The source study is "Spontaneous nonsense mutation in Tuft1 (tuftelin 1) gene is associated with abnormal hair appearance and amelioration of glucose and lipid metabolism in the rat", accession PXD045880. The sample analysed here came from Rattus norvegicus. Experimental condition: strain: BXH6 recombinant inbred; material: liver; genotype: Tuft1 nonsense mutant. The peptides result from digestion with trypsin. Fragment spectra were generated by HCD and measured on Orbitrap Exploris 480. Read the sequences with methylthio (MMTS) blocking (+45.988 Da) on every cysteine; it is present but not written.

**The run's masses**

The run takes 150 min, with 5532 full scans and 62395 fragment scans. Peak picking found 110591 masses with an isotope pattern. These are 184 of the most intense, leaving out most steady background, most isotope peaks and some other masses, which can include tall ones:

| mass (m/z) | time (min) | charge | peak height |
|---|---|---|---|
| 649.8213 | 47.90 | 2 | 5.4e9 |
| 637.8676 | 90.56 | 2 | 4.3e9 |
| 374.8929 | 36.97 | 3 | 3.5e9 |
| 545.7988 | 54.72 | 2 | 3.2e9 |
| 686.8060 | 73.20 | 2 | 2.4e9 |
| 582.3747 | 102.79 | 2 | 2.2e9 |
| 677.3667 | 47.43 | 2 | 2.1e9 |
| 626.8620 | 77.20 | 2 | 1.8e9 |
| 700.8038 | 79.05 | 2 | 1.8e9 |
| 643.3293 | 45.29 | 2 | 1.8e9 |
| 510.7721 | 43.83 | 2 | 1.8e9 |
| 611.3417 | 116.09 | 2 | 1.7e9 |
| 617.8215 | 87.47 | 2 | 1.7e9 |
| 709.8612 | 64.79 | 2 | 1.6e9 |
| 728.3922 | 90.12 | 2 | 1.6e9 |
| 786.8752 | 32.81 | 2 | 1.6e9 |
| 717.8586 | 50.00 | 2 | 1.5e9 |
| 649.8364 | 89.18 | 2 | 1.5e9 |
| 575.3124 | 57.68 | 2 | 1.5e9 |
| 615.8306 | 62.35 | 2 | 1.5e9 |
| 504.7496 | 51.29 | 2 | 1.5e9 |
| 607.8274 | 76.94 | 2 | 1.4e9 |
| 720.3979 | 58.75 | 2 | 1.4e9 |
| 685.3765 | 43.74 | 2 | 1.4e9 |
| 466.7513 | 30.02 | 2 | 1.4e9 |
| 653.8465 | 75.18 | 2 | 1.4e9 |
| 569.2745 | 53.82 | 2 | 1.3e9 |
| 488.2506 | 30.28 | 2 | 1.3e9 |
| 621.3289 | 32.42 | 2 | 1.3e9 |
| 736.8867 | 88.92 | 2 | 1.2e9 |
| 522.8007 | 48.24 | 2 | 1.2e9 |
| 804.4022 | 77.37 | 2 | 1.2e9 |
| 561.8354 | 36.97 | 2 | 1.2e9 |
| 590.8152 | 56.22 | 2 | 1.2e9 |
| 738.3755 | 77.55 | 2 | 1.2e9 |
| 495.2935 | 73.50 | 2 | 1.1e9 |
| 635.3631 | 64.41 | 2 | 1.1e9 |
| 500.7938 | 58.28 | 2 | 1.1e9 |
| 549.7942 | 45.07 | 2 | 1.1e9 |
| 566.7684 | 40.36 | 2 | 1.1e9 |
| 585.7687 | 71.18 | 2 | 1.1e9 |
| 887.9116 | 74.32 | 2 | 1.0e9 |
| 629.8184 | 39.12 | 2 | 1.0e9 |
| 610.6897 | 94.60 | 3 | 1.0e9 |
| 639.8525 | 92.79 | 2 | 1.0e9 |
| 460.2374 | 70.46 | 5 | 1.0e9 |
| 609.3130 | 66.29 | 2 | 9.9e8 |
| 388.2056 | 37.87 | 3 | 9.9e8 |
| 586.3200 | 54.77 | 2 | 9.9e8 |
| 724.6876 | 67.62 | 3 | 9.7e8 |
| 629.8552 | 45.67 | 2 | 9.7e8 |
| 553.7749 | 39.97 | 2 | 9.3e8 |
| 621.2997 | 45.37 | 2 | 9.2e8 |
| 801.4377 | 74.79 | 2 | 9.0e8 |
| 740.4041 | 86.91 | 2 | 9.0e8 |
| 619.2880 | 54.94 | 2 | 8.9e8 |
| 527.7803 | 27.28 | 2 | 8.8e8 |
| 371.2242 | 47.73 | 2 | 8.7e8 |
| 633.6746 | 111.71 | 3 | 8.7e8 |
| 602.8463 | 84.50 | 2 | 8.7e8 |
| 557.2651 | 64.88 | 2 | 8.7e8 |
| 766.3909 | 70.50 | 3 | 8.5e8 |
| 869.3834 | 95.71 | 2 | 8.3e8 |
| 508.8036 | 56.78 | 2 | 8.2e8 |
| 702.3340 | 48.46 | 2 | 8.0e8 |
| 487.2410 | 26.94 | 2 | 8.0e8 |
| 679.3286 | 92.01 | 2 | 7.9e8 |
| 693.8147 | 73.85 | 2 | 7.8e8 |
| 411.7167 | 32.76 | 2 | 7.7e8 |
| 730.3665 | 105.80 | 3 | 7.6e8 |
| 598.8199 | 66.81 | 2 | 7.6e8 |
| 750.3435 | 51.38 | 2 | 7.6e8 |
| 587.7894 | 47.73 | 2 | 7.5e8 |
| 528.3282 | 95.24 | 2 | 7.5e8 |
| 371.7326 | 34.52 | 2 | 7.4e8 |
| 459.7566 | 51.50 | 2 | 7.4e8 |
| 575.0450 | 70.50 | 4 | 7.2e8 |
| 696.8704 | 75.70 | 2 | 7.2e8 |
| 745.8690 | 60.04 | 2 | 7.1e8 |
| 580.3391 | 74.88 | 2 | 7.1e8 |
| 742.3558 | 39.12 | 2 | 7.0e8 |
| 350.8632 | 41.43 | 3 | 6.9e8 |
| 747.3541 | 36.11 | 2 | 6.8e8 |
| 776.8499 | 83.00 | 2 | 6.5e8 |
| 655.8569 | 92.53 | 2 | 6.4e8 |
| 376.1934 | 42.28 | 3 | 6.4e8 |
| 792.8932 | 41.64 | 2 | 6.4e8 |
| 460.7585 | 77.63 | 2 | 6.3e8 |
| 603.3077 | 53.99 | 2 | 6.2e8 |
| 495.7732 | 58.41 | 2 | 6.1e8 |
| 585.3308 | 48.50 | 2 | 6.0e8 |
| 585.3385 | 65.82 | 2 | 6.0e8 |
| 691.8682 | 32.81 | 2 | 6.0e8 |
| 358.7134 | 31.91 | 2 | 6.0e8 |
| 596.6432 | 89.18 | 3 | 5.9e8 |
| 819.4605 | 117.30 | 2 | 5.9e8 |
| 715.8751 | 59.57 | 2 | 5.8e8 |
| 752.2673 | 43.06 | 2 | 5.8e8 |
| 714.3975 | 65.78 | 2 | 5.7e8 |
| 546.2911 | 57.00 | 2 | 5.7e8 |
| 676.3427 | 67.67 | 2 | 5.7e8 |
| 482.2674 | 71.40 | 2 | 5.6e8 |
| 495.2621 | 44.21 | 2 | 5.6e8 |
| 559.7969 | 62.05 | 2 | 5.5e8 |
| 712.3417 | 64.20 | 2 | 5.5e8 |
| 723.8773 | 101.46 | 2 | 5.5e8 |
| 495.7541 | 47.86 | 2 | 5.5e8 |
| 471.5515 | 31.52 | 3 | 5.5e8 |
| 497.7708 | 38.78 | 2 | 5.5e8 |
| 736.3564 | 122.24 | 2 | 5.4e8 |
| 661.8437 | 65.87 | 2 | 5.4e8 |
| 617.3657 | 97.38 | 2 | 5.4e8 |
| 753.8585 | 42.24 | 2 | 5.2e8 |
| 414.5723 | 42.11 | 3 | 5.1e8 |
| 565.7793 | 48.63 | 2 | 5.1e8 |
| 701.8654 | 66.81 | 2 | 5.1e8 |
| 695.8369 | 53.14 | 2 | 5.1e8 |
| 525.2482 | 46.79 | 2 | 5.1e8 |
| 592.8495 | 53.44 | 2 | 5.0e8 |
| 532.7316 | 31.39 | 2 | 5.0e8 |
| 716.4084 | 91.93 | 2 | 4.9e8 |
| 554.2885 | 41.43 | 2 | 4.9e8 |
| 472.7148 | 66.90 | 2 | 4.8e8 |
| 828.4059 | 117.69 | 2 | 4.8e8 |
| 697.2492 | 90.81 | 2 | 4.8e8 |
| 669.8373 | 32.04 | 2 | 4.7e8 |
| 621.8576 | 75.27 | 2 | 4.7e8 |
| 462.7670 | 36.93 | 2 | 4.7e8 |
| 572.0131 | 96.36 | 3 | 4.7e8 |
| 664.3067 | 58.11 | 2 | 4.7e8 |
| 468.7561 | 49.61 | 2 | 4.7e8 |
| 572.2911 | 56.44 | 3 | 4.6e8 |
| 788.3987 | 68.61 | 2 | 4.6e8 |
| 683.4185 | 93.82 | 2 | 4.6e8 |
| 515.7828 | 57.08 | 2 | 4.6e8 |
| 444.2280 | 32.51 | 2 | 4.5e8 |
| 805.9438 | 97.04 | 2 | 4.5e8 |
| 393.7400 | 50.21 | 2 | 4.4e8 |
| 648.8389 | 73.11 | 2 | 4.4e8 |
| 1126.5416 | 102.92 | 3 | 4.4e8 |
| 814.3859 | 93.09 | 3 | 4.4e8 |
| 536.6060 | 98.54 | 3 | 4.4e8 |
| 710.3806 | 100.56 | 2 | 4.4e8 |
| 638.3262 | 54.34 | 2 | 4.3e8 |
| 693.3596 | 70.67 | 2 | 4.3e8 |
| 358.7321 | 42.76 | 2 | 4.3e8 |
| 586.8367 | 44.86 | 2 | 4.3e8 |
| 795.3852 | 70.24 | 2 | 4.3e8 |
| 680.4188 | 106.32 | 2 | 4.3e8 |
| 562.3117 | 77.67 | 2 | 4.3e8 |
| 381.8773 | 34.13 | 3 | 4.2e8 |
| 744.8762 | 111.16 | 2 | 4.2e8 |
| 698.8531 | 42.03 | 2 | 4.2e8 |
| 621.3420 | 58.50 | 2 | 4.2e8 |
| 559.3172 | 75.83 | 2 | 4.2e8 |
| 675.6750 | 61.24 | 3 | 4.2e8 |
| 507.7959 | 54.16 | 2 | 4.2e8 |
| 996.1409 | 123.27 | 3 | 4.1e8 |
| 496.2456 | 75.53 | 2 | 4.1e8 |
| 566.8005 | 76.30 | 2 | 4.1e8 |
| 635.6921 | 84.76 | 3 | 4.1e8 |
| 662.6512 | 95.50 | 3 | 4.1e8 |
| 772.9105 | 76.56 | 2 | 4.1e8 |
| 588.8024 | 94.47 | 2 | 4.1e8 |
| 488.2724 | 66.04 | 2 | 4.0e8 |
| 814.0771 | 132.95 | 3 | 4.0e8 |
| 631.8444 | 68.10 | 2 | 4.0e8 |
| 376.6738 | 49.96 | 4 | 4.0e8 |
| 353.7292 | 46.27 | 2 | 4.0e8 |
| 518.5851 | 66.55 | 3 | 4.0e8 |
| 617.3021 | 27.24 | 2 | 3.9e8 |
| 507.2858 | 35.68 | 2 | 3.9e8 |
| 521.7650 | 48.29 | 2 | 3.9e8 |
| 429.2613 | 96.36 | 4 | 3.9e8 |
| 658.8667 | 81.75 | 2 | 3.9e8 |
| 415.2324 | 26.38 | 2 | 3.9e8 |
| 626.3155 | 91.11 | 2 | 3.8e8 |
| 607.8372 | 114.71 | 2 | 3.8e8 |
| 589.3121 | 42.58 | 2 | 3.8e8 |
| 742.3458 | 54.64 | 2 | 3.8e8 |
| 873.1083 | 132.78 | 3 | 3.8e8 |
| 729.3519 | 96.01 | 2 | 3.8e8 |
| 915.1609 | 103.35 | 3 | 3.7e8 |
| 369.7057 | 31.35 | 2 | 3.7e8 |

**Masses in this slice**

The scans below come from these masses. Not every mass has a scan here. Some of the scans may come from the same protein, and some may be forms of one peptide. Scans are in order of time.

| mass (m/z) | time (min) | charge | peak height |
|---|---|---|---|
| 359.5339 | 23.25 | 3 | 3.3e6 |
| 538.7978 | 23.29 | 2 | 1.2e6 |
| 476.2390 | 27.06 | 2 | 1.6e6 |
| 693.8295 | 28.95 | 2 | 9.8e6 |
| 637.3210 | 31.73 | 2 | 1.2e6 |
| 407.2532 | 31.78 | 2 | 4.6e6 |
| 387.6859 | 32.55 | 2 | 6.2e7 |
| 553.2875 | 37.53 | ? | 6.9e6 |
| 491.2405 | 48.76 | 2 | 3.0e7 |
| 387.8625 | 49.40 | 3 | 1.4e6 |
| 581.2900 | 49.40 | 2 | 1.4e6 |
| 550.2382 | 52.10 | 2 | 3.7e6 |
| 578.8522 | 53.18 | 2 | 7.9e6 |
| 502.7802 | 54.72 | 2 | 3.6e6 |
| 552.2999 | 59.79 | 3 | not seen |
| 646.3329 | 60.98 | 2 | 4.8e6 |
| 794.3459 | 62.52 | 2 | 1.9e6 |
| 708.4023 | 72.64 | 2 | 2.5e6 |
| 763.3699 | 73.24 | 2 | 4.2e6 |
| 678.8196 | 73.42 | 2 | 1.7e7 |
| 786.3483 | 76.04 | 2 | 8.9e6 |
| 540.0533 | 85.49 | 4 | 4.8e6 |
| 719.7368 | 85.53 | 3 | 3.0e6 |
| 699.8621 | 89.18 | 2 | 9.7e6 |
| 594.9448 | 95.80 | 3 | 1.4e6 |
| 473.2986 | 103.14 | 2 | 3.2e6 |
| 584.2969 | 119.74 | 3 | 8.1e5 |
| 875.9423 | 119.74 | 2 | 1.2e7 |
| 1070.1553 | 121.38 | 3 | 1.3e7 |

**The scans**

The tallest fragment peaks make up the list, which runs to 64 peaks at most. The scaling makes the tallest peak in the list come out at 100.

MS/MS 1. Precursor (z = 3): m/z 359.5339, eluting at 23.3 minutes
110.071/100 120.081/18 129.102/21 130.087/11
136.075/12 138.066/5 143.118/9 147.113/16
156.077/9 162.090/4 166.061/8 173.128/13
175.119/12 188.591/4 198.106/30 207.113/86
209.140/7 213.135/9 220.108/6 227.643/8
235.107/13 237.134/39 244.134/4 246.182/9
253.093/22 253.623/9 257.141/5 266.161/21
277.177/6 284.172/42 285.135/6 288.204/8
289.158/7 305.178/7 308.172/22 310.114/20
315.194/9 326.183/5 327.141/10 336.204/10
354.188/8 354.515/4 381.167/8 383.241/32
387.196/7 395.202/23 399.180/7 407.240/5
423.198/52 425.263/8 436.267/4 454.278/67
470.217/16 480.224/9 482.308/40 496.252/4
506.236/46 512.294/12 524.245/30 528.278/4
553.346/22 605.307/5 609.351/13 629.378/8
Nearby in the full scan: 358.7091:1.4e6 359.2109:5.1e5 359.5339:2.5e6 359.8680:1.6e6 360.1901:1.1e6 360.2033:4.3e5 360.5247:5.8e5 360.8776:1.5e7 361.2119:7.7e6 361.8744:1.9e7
Peak annotations:
- 110.071: imm H
- 129.102: y1-H2O
- 130.087: y1-NH3
- 147.113: y1
- 209.140: int VH-CO
- 227.643: y4++
- 237.134: int VH
- 253.093: b2
- 253.623: b5-H2O++
- 266.161: y2-H2O
- 277.177: y5++
- 284.172: y2
- 308.172: int AVH
- 310.114: b3
- 383.241: y3
- 395.202: a4
- 407.240: int VAVH
- 423.198: b4
- 436.267: y4-H2O
- 454.278: y4
- 496.252: a5
- 506.236: b5-H2O
- 524.245: b5
- 553.346: y5
- 605.307: b6-H2O
Candidate sequences:
- HDGITVAVHK: 99%
Protein: Ragulator complex protein LAMTOR5 (Lamtor5, D3ZF11)

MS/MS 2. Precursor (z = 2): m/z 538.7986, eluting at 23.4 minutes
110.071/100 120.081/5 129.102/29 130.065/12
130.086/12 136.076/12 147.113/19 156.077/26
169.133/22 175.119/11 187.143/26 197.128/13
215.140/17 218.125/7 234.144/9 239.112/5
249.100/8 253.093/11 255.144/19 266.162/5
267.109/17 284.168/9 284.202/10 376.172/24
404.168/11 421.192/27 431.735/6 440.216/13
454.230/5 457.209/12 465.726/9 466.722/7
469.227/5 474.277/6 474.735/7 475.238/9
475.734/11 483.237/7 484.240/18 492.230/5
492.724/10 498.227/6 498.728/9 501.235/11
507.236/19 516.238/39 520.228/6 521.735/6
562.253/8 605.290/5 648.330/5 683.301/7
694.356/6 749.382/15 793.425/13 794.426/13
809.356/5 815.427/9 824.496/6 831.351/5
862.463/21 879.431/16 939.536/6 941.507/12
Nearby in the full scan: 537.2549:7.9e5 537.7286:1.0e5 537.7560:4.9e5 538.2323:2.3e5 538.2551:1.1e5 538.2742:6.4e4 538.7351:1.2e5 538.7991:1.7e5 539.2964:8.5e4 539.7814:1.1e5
The same neutral mass as scan 1, in a different charge state and at about the same time. Recurring here: that scan's b2, y1 and y2.
Peak annotations:
- 110.071: imm H
- 129.102: y1-H2O
- 130.086: y1-NH3
- 147.113: y1
- 253.093: b2
- 266.162: y2-H2O
- 284.168: y2
- 694.356: b7
- 793.425: b8
- 794.426: b8 iso1
- 824.496: y8
- 939.536: y9
Candidate sequences:
- HDGITVAVHK: 98%
Protein: Ragulator complex protein LAMTOR5 (Lamtor5, D3ZF11)

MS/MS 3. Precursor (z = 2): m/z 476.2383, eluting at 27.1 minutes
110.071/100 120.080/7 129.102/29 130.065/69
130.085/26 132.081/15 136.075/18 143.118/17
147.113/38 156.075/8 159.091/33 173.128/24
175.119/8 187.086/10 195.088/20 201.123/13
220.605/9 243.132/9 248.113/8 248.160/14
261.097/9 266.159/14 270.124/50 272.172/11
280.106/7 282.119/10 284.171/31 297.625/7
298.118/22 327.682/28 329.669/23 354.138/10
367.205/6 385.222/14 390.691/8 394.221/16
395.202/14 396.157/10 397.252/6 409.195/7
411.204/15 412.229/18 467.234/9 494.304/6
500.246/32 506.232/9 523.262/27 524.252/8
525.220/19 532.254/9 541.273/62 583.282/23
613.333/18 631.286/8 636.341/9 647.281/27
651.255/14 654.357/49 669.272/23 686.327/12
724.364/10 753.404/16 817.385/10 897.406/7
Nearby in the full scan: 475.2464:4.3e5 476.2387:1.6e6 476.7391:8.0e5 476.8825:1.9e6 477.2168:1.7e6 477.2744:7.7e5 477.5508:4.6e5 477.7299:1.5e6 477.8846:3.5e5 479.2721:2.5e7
Peak annotations:
- 110.071: imm H
- 120.080: imm F
- 129.102: y1-H2O
- 130.085: y1-NH3
- 136.075: imm Y
- 147.113: y1
- 266.159: b2
- 270.124: y4++
- 467.234: precursor-H2O++
- 686.327: y5
Candidate sequences:
- KHFNYDK: 50%
- WEKMETK: 5%
- another sequence or form: 45%
The evidence is split between these peptides.
Protein: ESF1 homolog (Esf1, Q76MT4), if the peptide is right

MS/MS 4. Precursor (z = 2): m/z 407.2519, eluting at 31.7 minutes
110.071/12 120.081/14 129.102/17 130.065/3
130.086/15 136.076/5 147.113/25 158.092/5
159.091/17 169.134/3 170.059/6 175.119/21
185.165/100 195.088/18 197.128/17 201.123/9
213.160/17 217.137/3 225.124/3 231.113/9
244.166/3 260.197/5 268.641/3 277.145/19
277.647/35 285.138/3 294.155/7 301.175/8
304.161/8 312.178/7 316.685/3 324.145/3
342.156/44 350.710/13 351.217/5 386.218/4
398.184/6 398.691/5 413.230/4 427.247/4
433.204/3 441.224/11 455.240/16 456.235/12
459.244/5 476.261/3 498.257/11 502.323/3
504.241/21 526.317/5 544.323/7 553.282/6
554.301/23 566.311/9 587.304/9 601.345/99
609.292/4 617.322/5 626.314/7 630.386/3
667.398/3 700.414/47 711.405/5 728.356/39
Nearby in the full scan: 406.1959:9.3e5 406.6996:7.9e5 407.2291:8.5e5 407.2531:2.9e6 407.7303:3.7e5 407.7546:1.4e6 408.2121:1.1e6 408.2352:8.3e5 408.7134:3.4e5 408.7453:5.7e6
Peak annotations:
- 110.071: imm H
- 120.081: imm F
- 129.102: y1-H2O
- 130.086: y1-NH3
- 147.113: y1
- 185.165: a2
- 195.088: int GH
- 213.160: b2
- 260.197: y2
- 294.155: int VGH
- 301.175: y5++
- 342.156: int GHF
- 350.710: y6++
- 441.224: int VGHF
- 455.240: int GHFI
- 526.317: y4-H2O
- 544.323: y4
- 601.345: y5
- 667.398: b6
- 700.414: y6
Candidate sequences:
- LVGHFIK: 98%
Protein: Uridine phosphorylase (Upp1, Q499V1)

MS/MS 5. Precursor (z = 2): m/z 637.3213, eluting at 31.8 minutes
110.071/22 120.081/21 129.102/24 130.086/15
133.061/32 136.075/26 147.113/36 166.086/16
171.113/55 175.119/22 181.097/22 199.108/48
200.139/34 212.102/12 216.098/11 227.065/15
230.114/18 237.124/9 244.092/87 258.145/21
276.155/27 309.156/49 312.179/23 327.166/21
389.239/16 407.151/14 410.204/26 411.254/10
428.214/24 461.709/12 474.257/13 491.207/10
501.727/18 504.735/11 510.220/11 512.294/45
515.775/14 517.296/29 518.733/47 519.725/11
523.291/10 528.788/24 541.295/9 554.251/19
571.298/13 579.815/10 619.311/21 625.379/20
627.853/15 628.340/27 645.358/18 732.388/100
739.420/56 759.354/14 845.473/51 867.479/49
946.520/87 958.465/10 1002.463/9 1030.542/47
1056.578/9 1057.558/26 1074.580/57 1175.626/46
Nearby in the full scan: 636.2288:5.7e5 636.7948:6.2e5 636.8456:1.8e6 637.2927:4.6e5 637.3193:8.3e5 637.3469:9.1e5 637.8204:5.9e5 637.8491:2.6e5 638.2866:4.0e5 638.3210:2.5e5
Peak annotations:
- 110.071: imm H
- 136.075: imm Y
- 175.119: y1
- 216.098: a2
- 227.065: b2-NH3
- 244.092: b2
- 312.179: y2
- 407.151: b3
- 512.294: y4
- 515.775: y8++
- 625.379: y5
- 739.420: y6
- 867.479: y7
- 1030.542: y8
Candidate sequences:
- DQYQNITVHR: 99%
Protein: X-ray repair cross complementing 5 (Xrcc5, A0ABK0LB79)

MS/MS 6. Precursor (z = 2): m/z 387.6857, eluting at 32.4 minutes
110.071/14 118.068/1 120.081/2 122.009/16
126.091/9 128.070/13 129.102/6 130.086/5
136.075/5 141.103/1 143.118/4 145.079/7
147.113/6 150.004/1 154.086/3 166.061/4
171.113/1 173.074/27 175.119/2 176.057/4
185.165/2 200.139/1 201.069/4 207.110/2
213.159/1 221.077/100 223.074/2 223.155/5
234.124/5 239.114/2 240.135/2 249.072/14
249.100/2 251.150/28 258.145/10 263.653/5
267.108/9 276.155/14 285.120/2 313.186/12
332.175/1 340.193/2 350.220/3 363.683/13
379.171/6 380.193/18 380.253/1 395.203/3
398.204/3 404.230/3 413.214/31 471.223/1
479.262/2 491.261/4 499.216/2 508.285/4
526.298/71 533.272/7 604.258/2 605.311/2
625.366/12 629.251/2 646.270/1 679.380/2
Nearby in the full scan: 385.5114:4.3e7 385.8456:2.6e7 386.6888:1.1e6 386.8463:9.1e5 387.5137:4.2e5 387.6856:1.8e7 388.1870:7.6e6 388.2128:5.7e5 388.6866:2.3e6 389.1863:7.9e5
Peak annotations:
- 122.009: a1
- 129.102: y1-H2O
- 130.086: y1-NH3
- 147.113: y1
- 221.077: a2
- 249.072: b2
- 263.653: y5++
- 313.186: y6++
- 379.171: precursor-NH3++
- 380.193: int PQGP
- 526.298: y5
- 625.366: y6
Candidate sequences:
- CVPQGPK: 70%
- another sequence or form: 30%
Protein: Procollagen, type IV, alpha 1, isoform CRA_b (Col4a1, A6IWQ4), if the peptide is right

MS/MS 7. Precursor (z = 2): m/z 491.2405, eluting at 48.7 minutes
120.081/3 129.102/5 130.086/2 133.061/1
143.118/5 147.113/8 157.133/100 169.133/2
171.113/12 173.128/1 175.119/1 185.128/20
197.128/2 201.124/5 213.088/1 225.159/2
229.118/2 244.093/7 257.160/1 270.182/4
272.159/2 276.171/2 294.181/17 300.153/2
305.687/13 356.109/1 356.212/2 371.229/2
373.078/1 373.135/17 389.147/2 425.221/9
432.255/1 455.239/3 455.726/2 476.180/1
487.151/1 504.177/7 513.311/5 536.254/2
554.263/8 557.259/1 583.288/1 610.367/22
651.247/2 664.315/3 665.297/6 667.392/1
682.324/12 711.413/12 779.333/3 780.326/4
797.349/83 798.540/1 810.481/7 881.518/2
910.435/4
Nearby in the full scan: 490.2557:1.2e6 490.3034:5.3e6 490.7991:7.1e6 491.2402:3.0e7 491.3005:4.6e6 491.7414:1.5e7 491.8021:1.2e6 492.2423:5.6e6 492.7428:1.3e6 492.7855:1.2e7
Peak annotations:
- 120.081: imm F
- 129.102: y1-H2O
- 130.086: y1-NH3
- 147.113: y1
- 157.133: a2
- 185.128: b2
- 201.124: int ID-CO
- 229.118: int ID
- 244.093: int DQ
- 272.159: a3
- 276.171: y2-H2O
- 294.181: y2
- 300.153: b3
- 373.135: int DQE
- 389.147: int QEM
- 425.221: y3
- 504.177: int DQEM
- 536.254: y4-H2O
- 554.263: y4
- 557.259: b5
- 664.315: y5-H2O
- 665.297: y5-NH3
- 682.324: y5
- 779.333: y6-H2O
- 780.326: y6-NH3
- 797.349: y6
- 910.435: y7
Candidate sequences:
- AIDQEMFK: 99%
Protein: Glycine N-acyltransferase-like protein (Glyatl1, B1H250)

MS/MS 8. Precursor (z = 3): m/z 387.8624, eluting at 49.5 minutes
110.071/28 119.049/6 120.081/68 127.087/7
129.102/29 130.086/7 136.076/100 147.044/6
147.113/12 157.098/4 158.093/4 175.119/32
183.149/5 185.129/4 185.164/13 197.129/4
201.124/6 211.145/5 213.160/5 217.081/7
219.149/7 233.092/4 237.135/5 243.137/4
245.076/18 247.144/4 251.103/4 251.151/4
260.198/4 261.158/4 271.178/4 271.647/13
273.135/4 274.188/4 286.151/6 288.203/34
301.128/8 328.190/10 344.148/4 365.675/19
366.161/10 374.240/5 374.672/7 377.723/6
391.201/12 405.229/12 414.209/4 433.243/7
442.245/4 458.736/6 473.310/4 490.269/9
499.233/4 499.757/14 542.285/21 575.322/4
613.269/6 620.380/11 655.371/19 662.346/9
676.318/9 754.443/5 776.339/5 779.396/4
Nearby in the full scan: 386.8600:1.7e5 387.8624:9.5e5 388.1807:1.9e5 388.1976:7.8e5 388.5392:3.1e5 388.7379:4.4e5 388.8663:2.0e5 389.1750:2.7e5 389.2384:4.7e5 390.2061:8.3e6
Peak annotations:
- 110.071: imm H
- 136.076: imm Y
- 158.093: y1-NH3
- 175.119: y1
- 251.103: a2
- 271.647: y4++
- 274.188: y2
- 328.190: y5++
- 344.148: int DEV
- 377.723: y6++
- 405.229: y3
- 433.243: y7-H2O++
- 442.245: y7++
- 499.757: y8++
- 542.285: y4
- 655.371: y5
- 754.443: y6
Candidate sequences:
- YDEVLHMVR: 99%
Protein: Coatomer subunit alpha (Copa, G3V6T1)

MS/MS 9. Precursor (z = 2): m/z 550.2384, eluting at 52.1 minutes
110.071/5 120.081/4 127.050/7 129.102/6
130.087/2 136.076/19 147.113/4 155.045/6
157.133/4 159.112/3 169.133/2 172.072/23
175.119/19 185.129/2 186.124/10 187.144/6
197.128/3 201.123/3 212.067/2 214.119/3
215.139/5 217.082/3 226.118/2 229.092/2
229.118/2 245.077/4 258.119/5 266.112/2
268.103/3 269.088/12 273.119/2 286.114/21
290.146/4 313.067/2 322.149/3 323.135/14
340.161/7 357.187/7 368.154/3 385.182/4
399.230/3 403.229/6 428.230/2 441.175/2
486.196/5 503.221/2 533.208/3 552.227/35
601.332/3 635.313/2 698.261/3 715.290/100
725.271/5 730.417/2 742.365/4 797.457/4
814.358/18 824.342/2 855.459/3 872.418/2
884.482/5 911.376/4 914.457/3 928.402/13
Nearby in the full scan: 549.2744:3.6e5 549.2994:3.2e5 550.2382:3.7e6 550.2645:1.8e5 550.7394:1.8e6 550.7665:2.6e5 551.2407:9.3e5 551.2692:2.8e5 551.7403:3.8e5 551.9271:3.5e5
Peak annotations:
- 136.076: imm Y
- 155.045: b2-NH3
- 172.072: b2
- 175.119: y1
- 186.124: int NV-CO
- 201.123: int LD-CO
- 214.119: int NV
- 229.092: int NN
- 229.118: int LD
- 258.119: a3
- 268.103: b3-H2O
- 269.088: b3-NH3
- 273.119: y2-NH3
- 286.114: b3
- 290.146: y2
- 313.067: int YC
- 357.187: a4
- 368.154: b4-NH3
- 385.182: b4
- 403.229: y3
- 552.227: y4
- 698.261: y5-NH3
- 715.290: y5
- 814.358: y6
- 911.376: y7-NH3
- 928.402: y7
Candidate sequences:
- GNNVYCLDR: 99%
Protein: Coatomer subunit alpha (Copa, G3V6T1)

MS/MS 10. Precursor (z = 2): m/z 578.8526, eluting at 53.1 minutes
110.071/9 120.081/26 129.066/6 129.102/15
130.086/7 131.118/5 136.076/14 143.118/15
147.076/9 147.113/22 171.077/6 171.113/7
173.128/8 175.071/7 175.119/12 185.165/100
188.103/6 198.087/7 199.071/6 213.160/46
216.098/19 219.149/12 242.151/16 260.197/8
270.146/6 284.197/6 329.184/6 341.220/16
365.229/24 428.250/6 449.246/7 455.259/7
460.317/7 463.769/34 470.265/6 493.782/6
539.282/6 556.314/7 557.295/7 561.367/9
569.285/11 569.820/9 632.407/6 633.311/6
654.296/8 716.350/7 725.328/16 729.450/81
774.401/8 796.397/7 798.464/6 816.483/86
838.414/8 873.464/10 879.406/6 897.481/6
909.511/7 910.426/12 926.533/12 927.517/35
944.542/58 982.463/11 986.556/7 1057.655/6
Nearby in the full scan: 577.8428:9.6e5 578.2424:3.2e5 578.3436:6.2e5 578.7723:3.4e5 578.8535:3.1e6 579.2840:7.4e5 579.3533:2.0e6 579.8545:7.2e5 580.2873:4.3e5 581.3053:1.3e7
Peak annotations:
- 129.102: y1-H2O
- 130.086: y1-NH3
- 147.113: y1
- 185.165: a2
- 188.103: int QS-CO
- 198.087: int QS-H2O
- 213.160: b2
- 216.098: int QS
- 242.151: int LQ
- 260.197: y2
- 270.146: int PAT
- 329.184: int LQS
- 341.220: b3
- 365.229: y7++
- 428.250: b4
- 460.317: y4
- 463.769: y9-H2O++
- 561.367: y5
- 729.450: y7
- 816.483: y8
- 926.533: y9-H2O
- 927.517: y9-NH3
- 944.542: y9
Candidate sequences:
- VLQSPATTVLK: 99%
Protein: Polyribonucleotide nucleotidyltransferase 1, mitochondrial (Pnpt1, G3V6G7)

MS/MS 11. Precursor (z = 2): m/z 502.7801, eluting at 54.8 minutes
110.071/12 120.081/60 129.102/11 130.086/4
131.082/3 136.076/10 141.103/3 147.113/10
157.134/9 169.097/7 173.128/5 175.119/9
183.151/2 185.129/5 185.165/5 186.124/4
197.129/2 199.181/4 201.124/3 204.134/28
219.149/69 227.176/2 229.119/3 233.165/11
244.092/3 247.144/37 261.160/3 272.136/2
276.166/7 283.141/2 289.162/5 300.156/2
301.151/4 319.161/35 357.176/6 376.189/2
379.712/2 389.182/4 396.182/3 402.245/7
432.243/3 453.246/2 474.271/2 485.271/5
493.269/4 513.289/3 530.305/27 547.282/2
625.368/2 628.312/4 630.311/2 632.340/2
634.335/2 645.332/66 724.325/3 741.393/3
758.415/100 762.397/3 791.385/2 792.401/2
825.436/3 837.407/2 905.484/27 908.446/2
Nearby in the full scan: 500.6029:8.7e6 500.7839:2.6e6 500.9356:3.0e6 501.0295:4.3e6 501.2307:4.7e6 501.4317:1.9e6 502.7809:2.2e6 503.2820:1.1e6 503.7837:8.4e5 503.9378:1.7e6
Peak annotations:
- 120.081: imm F
- 175.119: y1
- 201.124: int ID-CO
- 219.149: a2
- 229.119: int ID
- 233.165: int FI-CO
- 244.092: int DQ
- 247.144: b2
- 261.160: int FI
- 272.136: y2-NH3
- 289.162: y2
- 357.176: int IDQ
- 376.189: int FID
- 379.712: y6++
- 402.245: y3
- 453.246: y7++
- 530.305: y4
- 645.332: y5
- 741.393: y6-NH3
- 758.415: y6
- 905.484: y7
Candidate sequences:
- VFIDQINR: 99%
Protein: Protein O-glucosyltransferase 1 (Poglut1, G3V9D0)

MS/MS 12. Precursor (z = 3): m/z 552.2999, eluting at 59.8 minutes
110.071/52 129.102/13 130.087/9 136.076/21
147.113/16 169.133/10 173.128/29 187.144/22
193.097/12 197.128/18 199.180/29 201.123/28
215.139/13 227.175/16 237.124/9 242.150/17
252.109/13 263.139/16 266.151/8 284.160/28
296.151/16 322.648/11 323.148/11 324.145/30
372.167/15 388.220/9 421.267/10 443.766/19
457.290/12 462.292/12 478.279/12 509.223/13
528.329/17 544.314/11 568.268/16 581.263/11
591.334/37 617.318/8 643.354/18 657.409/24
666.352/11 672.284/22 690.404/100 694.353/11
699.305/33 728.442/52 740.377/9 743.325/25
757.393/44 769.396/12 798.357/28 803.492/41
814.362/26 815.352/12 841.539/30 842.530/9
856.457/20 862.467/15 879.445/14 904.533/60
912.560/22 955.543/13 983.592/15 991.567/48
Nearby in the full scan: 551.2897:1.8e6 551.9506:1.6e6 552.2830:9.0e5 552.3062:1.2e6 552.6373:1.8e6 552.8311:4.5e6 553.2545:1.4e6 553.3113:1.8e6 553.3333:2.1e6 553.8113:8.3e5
Peak annotations:
- 110.071: imm H
- 129.102: y1-H2O
- 130.087: y1-NH3
- 136.076: imm Y
- 147.113: y1
- 252.109: b2
- 323.148: b3
- 372.167: b6++
- 388.220: y4
- 421.267: y8++
- 509.223: b4
- 544.314: y5
- 657.409: y6
- 672.284: b5
- 728.442: y7
- 743.325: b6
- 814.362: b7
- 841.539: y8
- 912.560: y9
- 983.592: y10
Candidate sequences:
- HNAWYAALALRPGSK: 99%
Protein: Probable D-lactate dehydrogenase, mitochondrial (Ldhd, A0A0G2K1W9)

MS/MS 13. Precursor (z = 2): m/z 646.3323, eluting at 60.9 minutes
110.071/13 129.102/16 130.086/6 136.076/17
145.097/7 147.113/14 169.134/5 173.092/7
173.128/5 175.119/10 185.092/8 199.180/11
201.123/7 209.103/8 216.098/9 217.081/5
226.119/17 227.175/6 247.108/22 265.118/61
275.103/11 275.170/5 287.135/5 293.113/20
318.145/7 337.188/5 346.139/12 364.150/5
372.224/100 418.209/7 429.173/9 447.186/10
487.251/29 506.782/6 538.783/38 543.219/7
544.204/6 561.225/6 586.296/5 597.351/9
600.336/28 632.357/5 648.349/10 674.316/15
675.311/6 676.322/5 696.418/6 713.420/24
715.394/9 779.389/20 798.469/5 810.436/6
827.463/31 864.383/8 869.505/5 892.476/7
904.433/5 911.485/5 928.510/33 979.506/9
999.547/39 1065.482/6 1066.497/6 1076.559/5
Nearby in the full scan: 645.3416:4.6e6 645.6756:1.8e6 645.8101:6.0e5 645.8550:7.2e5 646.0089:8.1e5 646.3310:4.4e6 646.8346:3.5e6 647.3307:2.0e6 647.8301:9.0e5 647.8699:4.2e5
Peak annotations:
- 129.102: y1-H2O
- 130.086: y1-NH3
- 136.076: imm Y
- 145.097: int AT-CO
- 147.113: y1
- 173.092: int AT
- 199.180: int LL-CO
- 216.098: int TN
- 226.119: int PQ
- 227.175: int LL
- 265.118: a2
- 275.103: b2-H2O
- 275.170: y2
- 287.135: int ATN
- 293.113: b2
- 346.139: b3-H2O
- 364.150: b3
- 372.224: y3
- 447.186: b4-H2O
- 487.251: y4
- 561.225: b5-H2O
- 600.336: y5
- 674.316: b6-H2O
- 713.420: y6
- 810.436: y7-NH3
- 827.463: y7
- 911.485: y8-NH3
- 928.510: y8
- 999.547: y9
Candidate sequences:
- EYATNLLDPQK: 99%
Protein: Solute carrier family 43, member 1 (Slc43a1, A0A8I6A4J7)

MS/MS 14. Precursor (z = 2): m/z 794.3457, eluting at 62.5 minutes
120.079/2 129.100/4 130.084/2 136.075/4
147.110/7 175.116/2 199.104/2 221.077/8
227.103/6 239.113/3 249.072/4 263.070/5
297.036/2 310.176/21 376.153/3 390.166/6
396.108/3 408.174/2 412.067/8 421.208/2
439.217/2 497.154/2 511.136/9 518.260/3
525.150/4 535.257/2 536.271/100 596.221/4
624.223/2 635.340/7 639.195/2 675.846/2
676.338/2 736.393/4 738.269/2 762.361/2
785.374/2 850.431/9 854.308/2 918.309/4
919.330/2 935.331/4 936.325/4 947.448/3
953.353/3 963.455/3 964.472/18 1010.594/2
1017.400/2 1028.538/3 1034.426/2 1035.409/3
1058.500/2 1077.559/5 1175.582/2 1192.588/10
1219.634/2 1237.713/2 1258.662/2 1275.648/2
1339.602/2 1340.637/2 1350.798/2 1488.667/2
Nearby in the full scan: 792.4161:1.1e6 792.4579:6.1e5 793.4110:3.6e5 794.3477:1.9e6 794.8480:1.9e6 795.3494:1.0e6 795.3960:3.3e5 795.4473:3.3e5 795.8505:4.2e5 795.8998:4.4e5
Peak annotations:
- 130.084: y1-NH3
- 136.075: imm Y
- 147.110: y1
- 221.077: a2
- 227.103: int PE
- 249.072: b2
- 263.070: int M[+15.9949]D
- 310.176: y2
- 376.153: int M[+15.9949]DL
- 390.166: int PEY
- 396.108: b3
- 412.067: int CM[+15.9949]D
- 421.208: y3-H2O
- 439.217: y3
- 511.136: b4
- 518.260: y4-H2O
- 525.150: int CM[+15.9949]DL
- 536.271: y4
- 596.221: a5
- 624.223: b5
- 635.340: y5
- 736.393: y6
- 738.269: b6
- 850.431: y7
- 936.325: b8-NH3
- 947.448: y8-NH3
- 953.353: b8
- 964.472: y8
- 1077.559: y9
- 1192.588: y10
Candidate sequences:
- VCM[+15.9949]DLNNTVPEYK: 99%
Protein: Guanine deaminase (Gda, Q9WTT6)

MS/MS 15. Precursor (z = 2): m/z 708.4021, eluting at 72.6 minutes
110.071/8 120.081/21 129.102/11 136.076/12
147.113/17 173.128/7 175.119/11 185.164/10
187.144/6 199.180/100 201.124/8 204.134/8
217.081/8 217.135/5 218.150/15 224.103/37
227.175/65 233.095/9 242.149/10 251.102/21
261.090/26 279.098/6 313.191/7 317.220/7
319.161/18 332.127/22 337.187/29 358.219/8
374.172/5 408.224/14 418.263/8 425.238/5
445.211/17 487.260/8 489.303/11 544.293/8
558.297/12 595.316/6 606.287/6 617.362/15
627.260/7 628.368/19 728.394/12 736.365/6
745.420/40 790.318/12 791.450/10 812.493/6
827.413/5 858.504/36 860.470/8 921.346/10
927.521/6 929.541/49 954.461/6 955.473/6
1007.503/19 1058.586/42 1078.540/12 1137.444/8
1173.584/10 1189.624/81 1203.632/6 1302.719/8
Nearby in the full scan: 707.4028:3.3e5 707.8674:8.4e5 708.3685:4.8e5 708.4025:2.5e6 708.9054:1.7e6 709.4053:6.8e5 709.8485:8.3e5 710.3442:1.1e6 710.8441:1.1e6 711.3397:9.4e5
Peak annotations:
- 129.102: y1-H2O
- 147.113: y1
- 199.180: a2
- 201.124: y2-NH3
- 218.150: y2
- 227.175: b2
- 233.095: int ME-CO
- 242.149: int IQ
- 261.090: int ME
- 317.220: y3
- 332.127: int MEA
- 358.219: b3
- 374.172: int IME
- 418.263: y4
- 445.211: int IMEA
- 487.260: b4
- 489.303: y5
- 558.297: b5
- 595.316: y11++
- 617.362: y6
- 728.394: y7-NH3
- 745.420: y7
- 858.504: y8
- 929.541: y9
- 1058.586: y10
- 1189.624: y11
- 1302.719: y12
Candidate sequences:
- IIMEAIQQATVAK: 99%
Protein: Polyribonucleotide nucleotidyltransferase 1, mitochondrial (Pnpt1, G3V6G7)

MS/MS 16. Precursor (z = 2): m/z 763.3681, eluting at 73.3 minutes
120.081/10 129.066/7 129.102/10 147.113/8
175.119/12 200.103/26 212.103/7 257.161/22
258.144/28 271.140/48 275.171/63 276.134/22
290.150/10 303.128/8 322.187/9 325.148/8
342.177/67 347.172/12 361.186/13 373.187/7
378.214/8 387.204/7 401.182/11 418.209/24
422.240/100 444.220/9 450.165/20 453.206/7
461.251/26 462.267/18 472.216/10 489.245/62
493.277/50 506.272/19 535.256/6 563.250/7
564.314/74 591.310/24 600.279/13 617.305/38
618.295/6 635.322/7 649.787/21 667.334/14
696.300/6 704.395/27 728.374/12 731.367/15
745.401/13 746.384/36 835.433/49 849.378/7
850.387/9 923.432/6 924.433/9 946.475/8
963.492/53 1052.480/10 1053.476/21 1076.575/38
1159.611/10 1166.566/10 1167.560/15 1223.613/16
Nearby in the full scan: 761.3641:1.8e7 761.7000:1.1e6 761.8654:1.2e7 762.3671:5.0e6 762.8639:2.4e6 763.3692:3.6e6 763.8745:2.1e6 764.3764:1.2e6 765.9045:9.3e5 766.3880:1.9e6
Peak annotations:
- 175.119: y1
- 303.128: b3
- 450.165: b4
- 462.267: y4
- 535.256: a5
- 563.250: b5
- 591.310: y5
- 667.334: y11-H2O++
- 704.395: y6
- 731.367: precursor-CH4SO++
- 835.433: y7
- 946.475: y8-NH3
- 963.492: y8
- 1076.575: y9
- 1159.611: y10-CH4SO
- 1223.613: y10
Candidate sequences:
- SSQM[+15.9949]LQMLESSLR: 99%
Protein: Glycine N-acyltransferase-like protein (Glyatl1, B1H250)

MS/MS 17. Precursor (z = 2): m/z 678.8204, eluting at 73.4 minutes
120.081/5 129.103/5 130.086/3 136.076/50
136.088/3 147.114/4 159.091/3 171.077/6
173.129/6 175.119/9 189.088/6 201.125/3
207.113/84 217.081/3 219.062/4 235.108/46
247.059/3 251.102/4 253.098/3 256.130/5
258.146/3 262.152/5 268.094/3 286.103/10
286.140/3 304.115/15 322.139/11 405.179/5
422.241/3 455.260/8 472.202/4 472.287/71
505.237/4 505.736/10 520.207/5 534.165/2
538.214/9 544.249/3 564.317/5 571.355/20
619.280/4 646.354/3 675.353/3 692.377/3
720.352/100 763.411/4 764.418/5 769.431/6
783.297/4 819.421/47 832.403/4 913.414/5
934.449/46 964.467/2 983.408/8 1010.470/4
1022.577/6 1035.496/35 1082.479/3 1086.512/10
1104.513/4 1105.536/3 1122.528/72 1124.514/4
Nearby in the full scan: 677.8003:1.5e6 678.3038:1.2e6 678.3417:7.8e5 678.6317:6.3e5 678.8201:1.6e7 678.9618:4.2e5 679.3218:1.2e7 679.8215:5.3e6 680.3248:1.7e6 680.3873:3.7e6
Peak annotations:
- 136.076: imm Y
- 171.077: int ST-H2O
- 173.129: int IS-CO
- 175.119: y1
- 189.088: int ST
- 201.125: int IS
- 207.113: a2
- 217.081: int TD
- 235.108: b2
- 251.102: int YS
- 262.152: y2
- 286.103: int STD-H2O
- 304.115: int STD
- 322.139: b3
- 405.179: b4-H2O
- 455.260: y4-NH3
- 472.287: y4
- 520.207: b5-H2O
- 538.214: b5
- 571.355: y5
- 720.352: y6
- 819.421: y7
- 934.449: y8
- 1035.496: y9
- 1104.513: y10-H2O
- 1122.528: y10
Candidate sequences:
- AYSTDVCVPISR: 99%
Protein: Probable D-lactate dehydrogenase, mitochondrial (Ldhd, A0A0G2K1W9)

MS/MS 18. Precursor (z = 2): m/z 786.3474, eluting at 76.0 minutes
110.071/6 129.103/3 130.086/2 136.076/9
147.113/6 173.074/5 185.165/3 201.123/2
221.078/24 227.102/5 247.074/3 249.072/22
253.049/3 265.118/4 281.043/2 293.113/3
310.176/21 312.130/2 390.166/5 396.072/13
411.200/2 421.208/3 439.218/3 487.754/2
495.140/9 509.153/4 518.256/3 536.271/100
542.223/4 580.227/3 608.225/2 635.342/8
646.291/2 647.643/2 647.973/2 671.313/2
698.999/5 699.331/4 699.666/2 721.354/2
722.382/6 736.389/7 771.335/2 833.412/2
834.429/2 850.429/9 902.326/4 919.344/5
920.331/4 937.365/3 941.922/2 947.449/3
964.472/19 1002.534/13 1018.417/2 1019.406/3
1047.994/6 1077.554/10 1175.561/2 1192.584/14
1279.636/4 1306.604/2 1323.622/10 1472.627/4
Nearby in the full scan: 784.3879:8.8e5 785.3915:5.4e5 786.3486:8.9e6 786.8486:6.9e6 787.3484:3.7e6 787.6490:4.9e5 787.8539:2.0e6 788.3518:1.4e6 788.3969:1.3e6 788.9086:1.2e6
Relative to scan 14, the neutral mass is about 16.00 Da lighter. Recurring here: that scan's y3, y4, y5, y6, y7, y8, y9 and y10. Shifted by that mass: that scan's b4 to 495.140, b5 to 608.225, b8 to 937.365.
Peak annotations:
- 129.103: y1-H2O
- 130.086: y1-NH3
- 136.076: imm Y
- 147.113: y1
- 201.123: int TV
- 221.078: a2
- 227.102: int PE
- 247.074: int MD
- 249.072: b2
- 253.049: int CM-CO
- 265.118: int EY-CO
- 281.043: int CM
- 293.113: int EY
- 310.176: y2
- 390.166: int PEY
- 396.072: int CMD
- 421.208: y3-H2O
- 439.218: y3
- 495.140: b4
- 509.153: int CMDL
- 518.256: y4-H2O
- 536.271: y4
- 580.227: a5
- 608.225: b5
- 635.342: y5
- 736.389: y6
- 850.429: y7
- 919.344: b8-H2O
- 920.331: b8-NH3
- 937.365: b8
- 947.449: y8-NH3
- 964.472: y8
- 1018.417: b9-H2O
- 1019.406: b9-NH3
- 1077.554: y9
- 1175.561: y10-NH3
- 1192.584: y10
- 1306.604: y11-NH3
- 1323.622: y11
- 1472.627: y12
Candidate sequences:
- VCMDLNNTVPEYK: 99%
Protein: Guanine deaminase (Gda, Q9WTT6)

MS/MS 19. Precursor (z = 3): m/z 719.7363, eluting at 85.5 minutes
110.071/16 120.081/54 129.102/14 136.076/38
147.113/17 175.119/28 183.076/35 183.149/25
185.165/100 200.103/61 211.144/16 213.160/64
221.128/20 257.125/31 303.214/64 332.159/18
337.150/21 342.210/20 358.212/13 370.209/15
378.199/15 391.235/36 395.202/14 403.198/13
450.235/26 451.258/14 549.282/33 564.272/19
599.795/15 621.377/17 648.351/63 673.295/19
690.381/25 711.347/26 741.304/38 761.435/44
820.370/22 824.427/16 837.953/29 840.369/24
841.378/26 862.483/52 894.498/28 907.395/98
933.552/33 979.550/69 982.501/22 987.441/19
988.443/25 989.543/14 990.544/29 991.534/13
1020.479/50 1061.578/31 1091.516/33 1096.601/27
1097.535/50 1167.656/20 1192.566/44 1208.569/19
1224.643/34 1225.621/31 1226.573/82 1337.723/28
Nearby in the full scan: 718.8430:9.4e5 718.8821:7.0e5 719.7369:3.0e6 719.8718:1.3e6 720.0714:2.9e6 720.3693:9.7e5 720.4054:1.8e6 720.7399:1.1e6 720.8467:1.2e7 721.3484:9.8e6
Peak annotations:
- 110.071: imm H
- 136.076: imm Y
- 175.119: y1
- 183.076: b2-NH3
- 185.165: int LV-CO
- 200.103: b2
- 213.160: int LV
- 257.125: b3
- 303.214: y2
- 370.209: b4
- 549.282: y4
- 648.351: y5
- 761.435: y6
- 837.953: y14++
- 862.483: y7
- 894.498: y15++
- 933.552: b9
- 979.550: y17++
- 990.544: y8
- 1061.578: y9
- 1167.656: b11
- 1224.643: y10
- 1337.723: y11
Candidate sequences:
- AQGLISHIIYAQTLVMDKR: 99%
Protein: Glycine N-acyltransferase-like protein (Glyatl1, B1H250)

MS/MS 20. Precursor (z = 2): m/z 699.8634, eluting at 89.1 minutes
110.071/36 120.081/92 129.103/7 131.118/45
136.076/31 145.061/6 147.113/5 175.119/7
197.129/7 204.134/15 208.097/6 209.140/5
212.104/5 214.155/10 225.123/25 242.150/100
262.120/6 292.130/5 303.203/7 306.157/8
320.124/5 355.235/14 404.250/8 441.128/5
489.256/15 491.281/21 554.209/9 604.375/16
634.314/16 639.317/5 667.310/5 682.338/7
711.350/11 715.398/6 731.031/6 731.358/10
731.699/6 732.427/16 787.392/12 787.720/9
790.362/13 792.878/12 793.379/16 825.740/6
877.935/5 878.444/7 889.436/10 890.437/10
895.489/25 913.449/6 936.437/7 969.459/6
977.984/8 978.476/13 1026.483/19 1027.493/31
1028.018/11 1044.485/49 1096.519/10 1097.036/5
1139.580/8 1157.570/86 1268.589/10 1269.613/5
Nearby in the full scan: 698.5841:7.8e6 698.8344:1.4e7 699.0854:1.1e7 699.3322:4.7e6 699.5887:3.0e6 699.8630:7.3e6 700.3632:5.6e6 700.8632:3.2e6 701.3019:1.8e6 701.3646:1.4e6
Peak annotations:
- 129.103: y1-H2O
- 136.076: imm Y
- 147.113: y1
- 204.134: y2
- 214.155: a2
- 225.123: b2-NH3
- 242.150: b2
- 292.130: int YQ
- 303.203: y3
- 355.235: b3
- 404.250: y4
- 441.128: int CYQ
- 491.281: y5
- 554.209: int QLCY
- 634.314: y11-H2O++
- 715.398: y7-NH3
- 732.427: y7
- 895.489: y8
- 1026.483: y9-H2O
- 1044.485: y9
- 1096.519: b9
- 1157.570: y10
- 1268.589: y11-NH3
Candidate sequences:
- LQLCYQLSTVGK: 99%
Protein: Coatomer subunit alpha (Copa, G3V6T1)

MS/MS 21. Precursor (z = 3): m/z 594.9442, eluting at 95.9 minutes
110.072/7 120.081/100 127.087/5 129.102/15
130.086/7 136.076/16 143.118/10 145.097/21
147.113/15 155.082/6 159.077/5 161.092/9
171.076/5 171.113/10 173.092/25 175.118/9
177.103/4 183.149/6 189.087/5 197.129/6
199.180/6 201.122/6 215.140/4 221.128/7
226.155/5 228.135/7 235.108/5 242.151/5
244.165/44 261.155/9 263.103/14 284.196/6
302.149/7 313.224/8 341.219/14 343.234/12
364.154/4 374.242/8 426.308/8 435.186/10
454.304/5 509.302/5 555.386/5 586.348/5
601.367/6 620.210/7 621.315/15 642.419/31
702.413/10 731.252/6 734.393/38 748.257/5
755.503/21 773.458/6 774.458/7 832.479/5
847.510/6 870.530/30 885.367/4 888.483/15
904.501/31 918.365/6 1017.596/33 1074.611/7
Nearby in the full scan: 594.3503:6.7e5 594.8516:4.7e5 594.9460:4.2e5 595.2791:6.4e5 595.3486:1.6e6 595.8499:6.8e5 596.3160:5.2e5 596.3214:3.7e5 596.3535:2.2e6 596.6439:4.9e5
Peak annotations:
- 120.081: imm F
- 129.102: y1-H2O
- 130.086: y1-NH3
- 147.113: y1
- 242.151: b2
- 244.165: y4++
- 261.155: y2
- 341.219: int NIL
- 374.242: y3
- 601.367: y5
- 620.210: b5
- 702.413: y6
- 731.252: b7-NH3
- 773.458: y7
- 888.483: y8
Candidate sequences:
- QLCDNAGFDATNILNK: 99%
Protein: T-complex protein 1 subunit eta (Cct7, A0A8I6AR12)
Further peaks fit a co-eluting peptide: ATFDISLVVPK, charge 2, m/z 595.35; its peaks: b2 173.092, y3 343.234, b4 435.186, y5 555.386, y6 642.419, y7 755.503, y8 870.530, y9 1017.596

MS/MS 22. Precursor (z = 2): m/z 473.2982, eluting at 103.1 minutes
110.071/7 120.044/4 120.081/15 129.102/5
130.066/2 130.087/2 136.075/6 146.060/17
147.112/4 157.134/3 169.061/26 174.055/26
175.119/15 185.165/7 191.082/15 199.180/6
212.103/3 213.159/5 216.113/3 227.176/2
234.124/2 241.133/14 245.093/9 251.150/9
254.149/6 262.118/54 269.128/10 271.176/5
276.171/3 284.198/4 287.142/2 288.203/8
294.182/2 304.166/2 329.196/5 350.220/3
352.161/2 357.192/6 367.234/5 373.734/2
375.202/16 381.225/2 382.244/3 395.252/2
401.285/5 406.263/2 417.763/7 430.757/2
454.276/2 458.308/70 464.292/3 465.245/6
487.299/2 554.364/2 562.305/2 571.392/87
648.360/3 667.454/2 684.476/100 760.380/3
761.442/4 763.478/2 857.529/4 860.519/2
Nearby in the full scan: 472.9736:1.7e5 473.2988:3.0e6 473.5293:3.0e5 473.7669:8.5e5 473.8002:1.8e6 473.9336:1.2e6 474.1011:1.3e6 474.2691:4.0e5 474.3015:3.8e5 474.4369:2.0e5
Peak annotations:
- 120.081: imm F
- 175.119: y1
- 199.180: int II-CO
- 227.176: int II
- 234.124: a3
- 262.118: b3
- 271.176: y2-NH3
- 284.198: int GII
- 288.203: y2
- 357.192: b4-H2O
- 375.202: b4
- 458.308: y4
- 464.292: precursor-H2O++
- 554.364: y5-NH3
- 571.392: y5
- 667.454: y6-NH3
- 684.476: y6
Candidate sequences:
- FGGIILGLR: 25%
- another sequence or form: 75%

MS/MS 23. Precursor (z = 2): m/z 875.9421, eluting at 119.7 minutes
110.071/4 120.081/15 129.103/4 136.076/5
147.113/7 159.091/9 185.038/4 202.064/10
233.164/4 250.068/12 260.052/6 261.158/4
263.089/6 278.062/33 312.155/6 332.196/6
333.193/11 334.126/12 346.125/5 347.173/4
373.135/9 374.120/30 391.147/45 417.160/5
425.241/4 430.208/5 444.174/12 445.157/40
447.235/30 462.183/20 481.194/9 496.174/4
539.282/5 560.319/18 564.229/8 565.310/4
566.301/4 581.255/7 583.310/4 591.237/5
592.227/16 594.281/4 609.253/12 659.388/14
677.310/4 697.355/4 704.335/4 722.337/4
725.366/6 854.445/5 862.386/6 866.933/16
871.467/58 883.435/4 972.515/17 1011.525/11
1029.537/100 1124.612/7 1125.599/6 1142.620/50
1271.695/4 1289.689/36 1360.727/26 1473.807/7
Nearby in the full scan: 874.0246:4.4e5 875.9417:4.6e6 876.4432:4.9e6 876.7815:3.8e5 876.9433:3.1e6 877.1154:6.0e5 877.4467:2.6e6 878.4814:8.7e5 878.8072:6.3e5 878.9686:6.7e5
Peak annotations:
- 120.081: imm F
- 129.103: y1-H2O
- 147.113: y1
- 159.091: imm W
- 233.164: int FL-CO
- 250.068: a2
- 260.052: b2-H2O
- 261.158: int FL
- 263.089: int CL
- 278.062: b2
- 312.155: int PDV
- 332.196: int LAF
- 333.193: y2
- 334.126: int CLA
- 373.135: b3-H2O
- 374.120: b3-NH3
- 391.147: b3
- 425.241: int PDVI
- 430.208: y3-NH3
- 444.174: b4-H2O
- 445.157: b4-NH3
- 447.235: y3
- 462.183: b4
- 481.194: int CLAF
- 539.282: int PDVIN
- 560.319: y4
- 581.255: a5
- 591.237: b5-H2O
- 592.227: b5-NH3
- 609.253: b5
- 659.388: y5
- 722.337: b6
- 725.366: int PDVINW
- 854.445: y7-NH3
- 866.933: precursor-H2O++
- 871.467: y7
- 972.515: y8
- 1011.525: y9-H2O
- 1029.537: y9
- 1124.612: y10-H2O
- 1125.599: y10-NH3
- 1142.620: y10
- 1289.689: y11
- 1360.727: y12
- 1473.807: y13
Candidate sequences:
- QCLAFLGTPDVINWK: 99%
Protein: Glycine N-acyltransferase-like protein (Glyatl1, B1H250)

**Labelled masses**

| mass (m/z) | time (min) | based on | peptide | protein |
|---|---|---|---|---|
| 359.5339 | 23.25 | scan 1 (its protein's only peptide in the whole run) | HDGITVAVHK | Lamtor5 (rests on one peptide) |
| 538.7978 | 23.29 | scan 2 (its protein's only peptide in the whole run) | HDGITVAVHK | Lamtor5 (rests on one peptide) |
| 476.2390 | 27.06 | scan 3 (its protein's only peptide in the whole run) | KHFNYDK (only a guess) | Esf1, if the peptide is right (rests on one peptide) |
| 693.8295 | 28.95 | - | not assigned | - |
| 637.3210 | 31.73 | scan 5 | DQYQNITVHR | Xrcc5 |
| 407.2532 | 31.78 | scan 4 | LVGHFIK | Upp1 |
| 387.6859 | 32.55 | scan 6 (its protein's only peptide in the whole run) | CVPQGPK (uncertain) | Col4a1, if the peptide is right (rests on one peptide) |
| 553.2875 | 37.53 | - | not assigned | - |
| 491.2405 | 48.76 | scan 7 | AIDQEMFK | Glyatl1 |
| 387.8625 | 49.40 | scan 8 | YDEVLHMVR | Copa |
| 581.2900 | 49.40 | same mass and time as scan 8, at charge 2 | YDEVLHMVR | Copa |
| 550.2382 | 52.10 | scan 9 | GNNVYCLDR | Copa |
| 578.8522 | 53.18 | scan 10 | VLQSPATTVLK | Pnpt1 |
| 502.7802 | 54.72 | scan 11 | VFIDQINR | Poglut1 |
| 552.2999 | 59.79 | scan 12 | HNAWYAALALRPGSK | Ldhd |
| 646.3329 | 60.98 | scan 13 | EYATNLLDPQK | Slc43a1 |
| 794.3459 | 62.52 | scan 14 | VCM[+15.9949]DLNNTVPEYK | Gda |
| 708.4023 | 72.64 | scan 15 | IIMEAIQQATVAK | Pnpt1 |
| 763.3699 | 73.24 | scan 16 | SSQM[+15.9949]LQMLESSLR | Glyatl1 |
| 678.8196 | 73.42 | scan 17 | AYSTDVCVPISR | Ldhd |
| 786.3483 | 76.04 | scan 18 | VCMDLNNTVPEYK | Gda |
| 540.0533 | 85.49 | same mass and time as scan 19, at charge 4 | AQGLISHIIYAQTLVMDKR | Glyatl1 |
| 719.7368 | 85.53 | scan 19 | AQGLISHIIYAQTLVMDKR | Glyatl1 |
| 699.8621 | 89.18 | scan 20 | LQLCYQLSTVGK | Copa |
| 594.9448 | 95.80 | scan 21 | QLCDNAGFDATNILNK | Cct7 |
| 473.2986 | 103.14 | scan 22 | FGGIILGLR (only a guess) | - |
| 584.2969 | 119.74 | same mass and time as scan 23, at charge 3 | QCLAFLGTPDVINWK | Glyatl1 |
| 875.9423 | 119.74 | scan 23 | QCLAFLGTPDVINWK | Glyatl1 |
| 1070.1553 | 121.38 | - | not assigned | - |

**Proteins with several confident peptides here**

- Scans 7, 16, 19 and 23: 4 peptides of Glycine N-acyltransferase-like protein (Glyatl1, B1H250). These scans cover residues 6-18, 84-98, 162-169 and 239-257 of its 296 residues.
- Scans 8, 9 and 20: 3 peptides of Coatomer subunit alpha (Copa, G3V6T1). These scans cover residues 578-586, 611-619 and 1013-1024 of its 1227 residues.
- Scans 10 and 15: 2 peptides of Polyribonucleotide nucleotidyltransferase 1, mitochondrial (Pnpt1, G3V6G7). These scans cover residues 570-582 and 751-761 of its 784 residues.
- Scans 12 and 17: 2 peptides of Probable D-lactate dehydrogenase, mitochondrial (Ldhd, A0A0G2K1W9). These scans cover residues 348-374 of its 484 residues.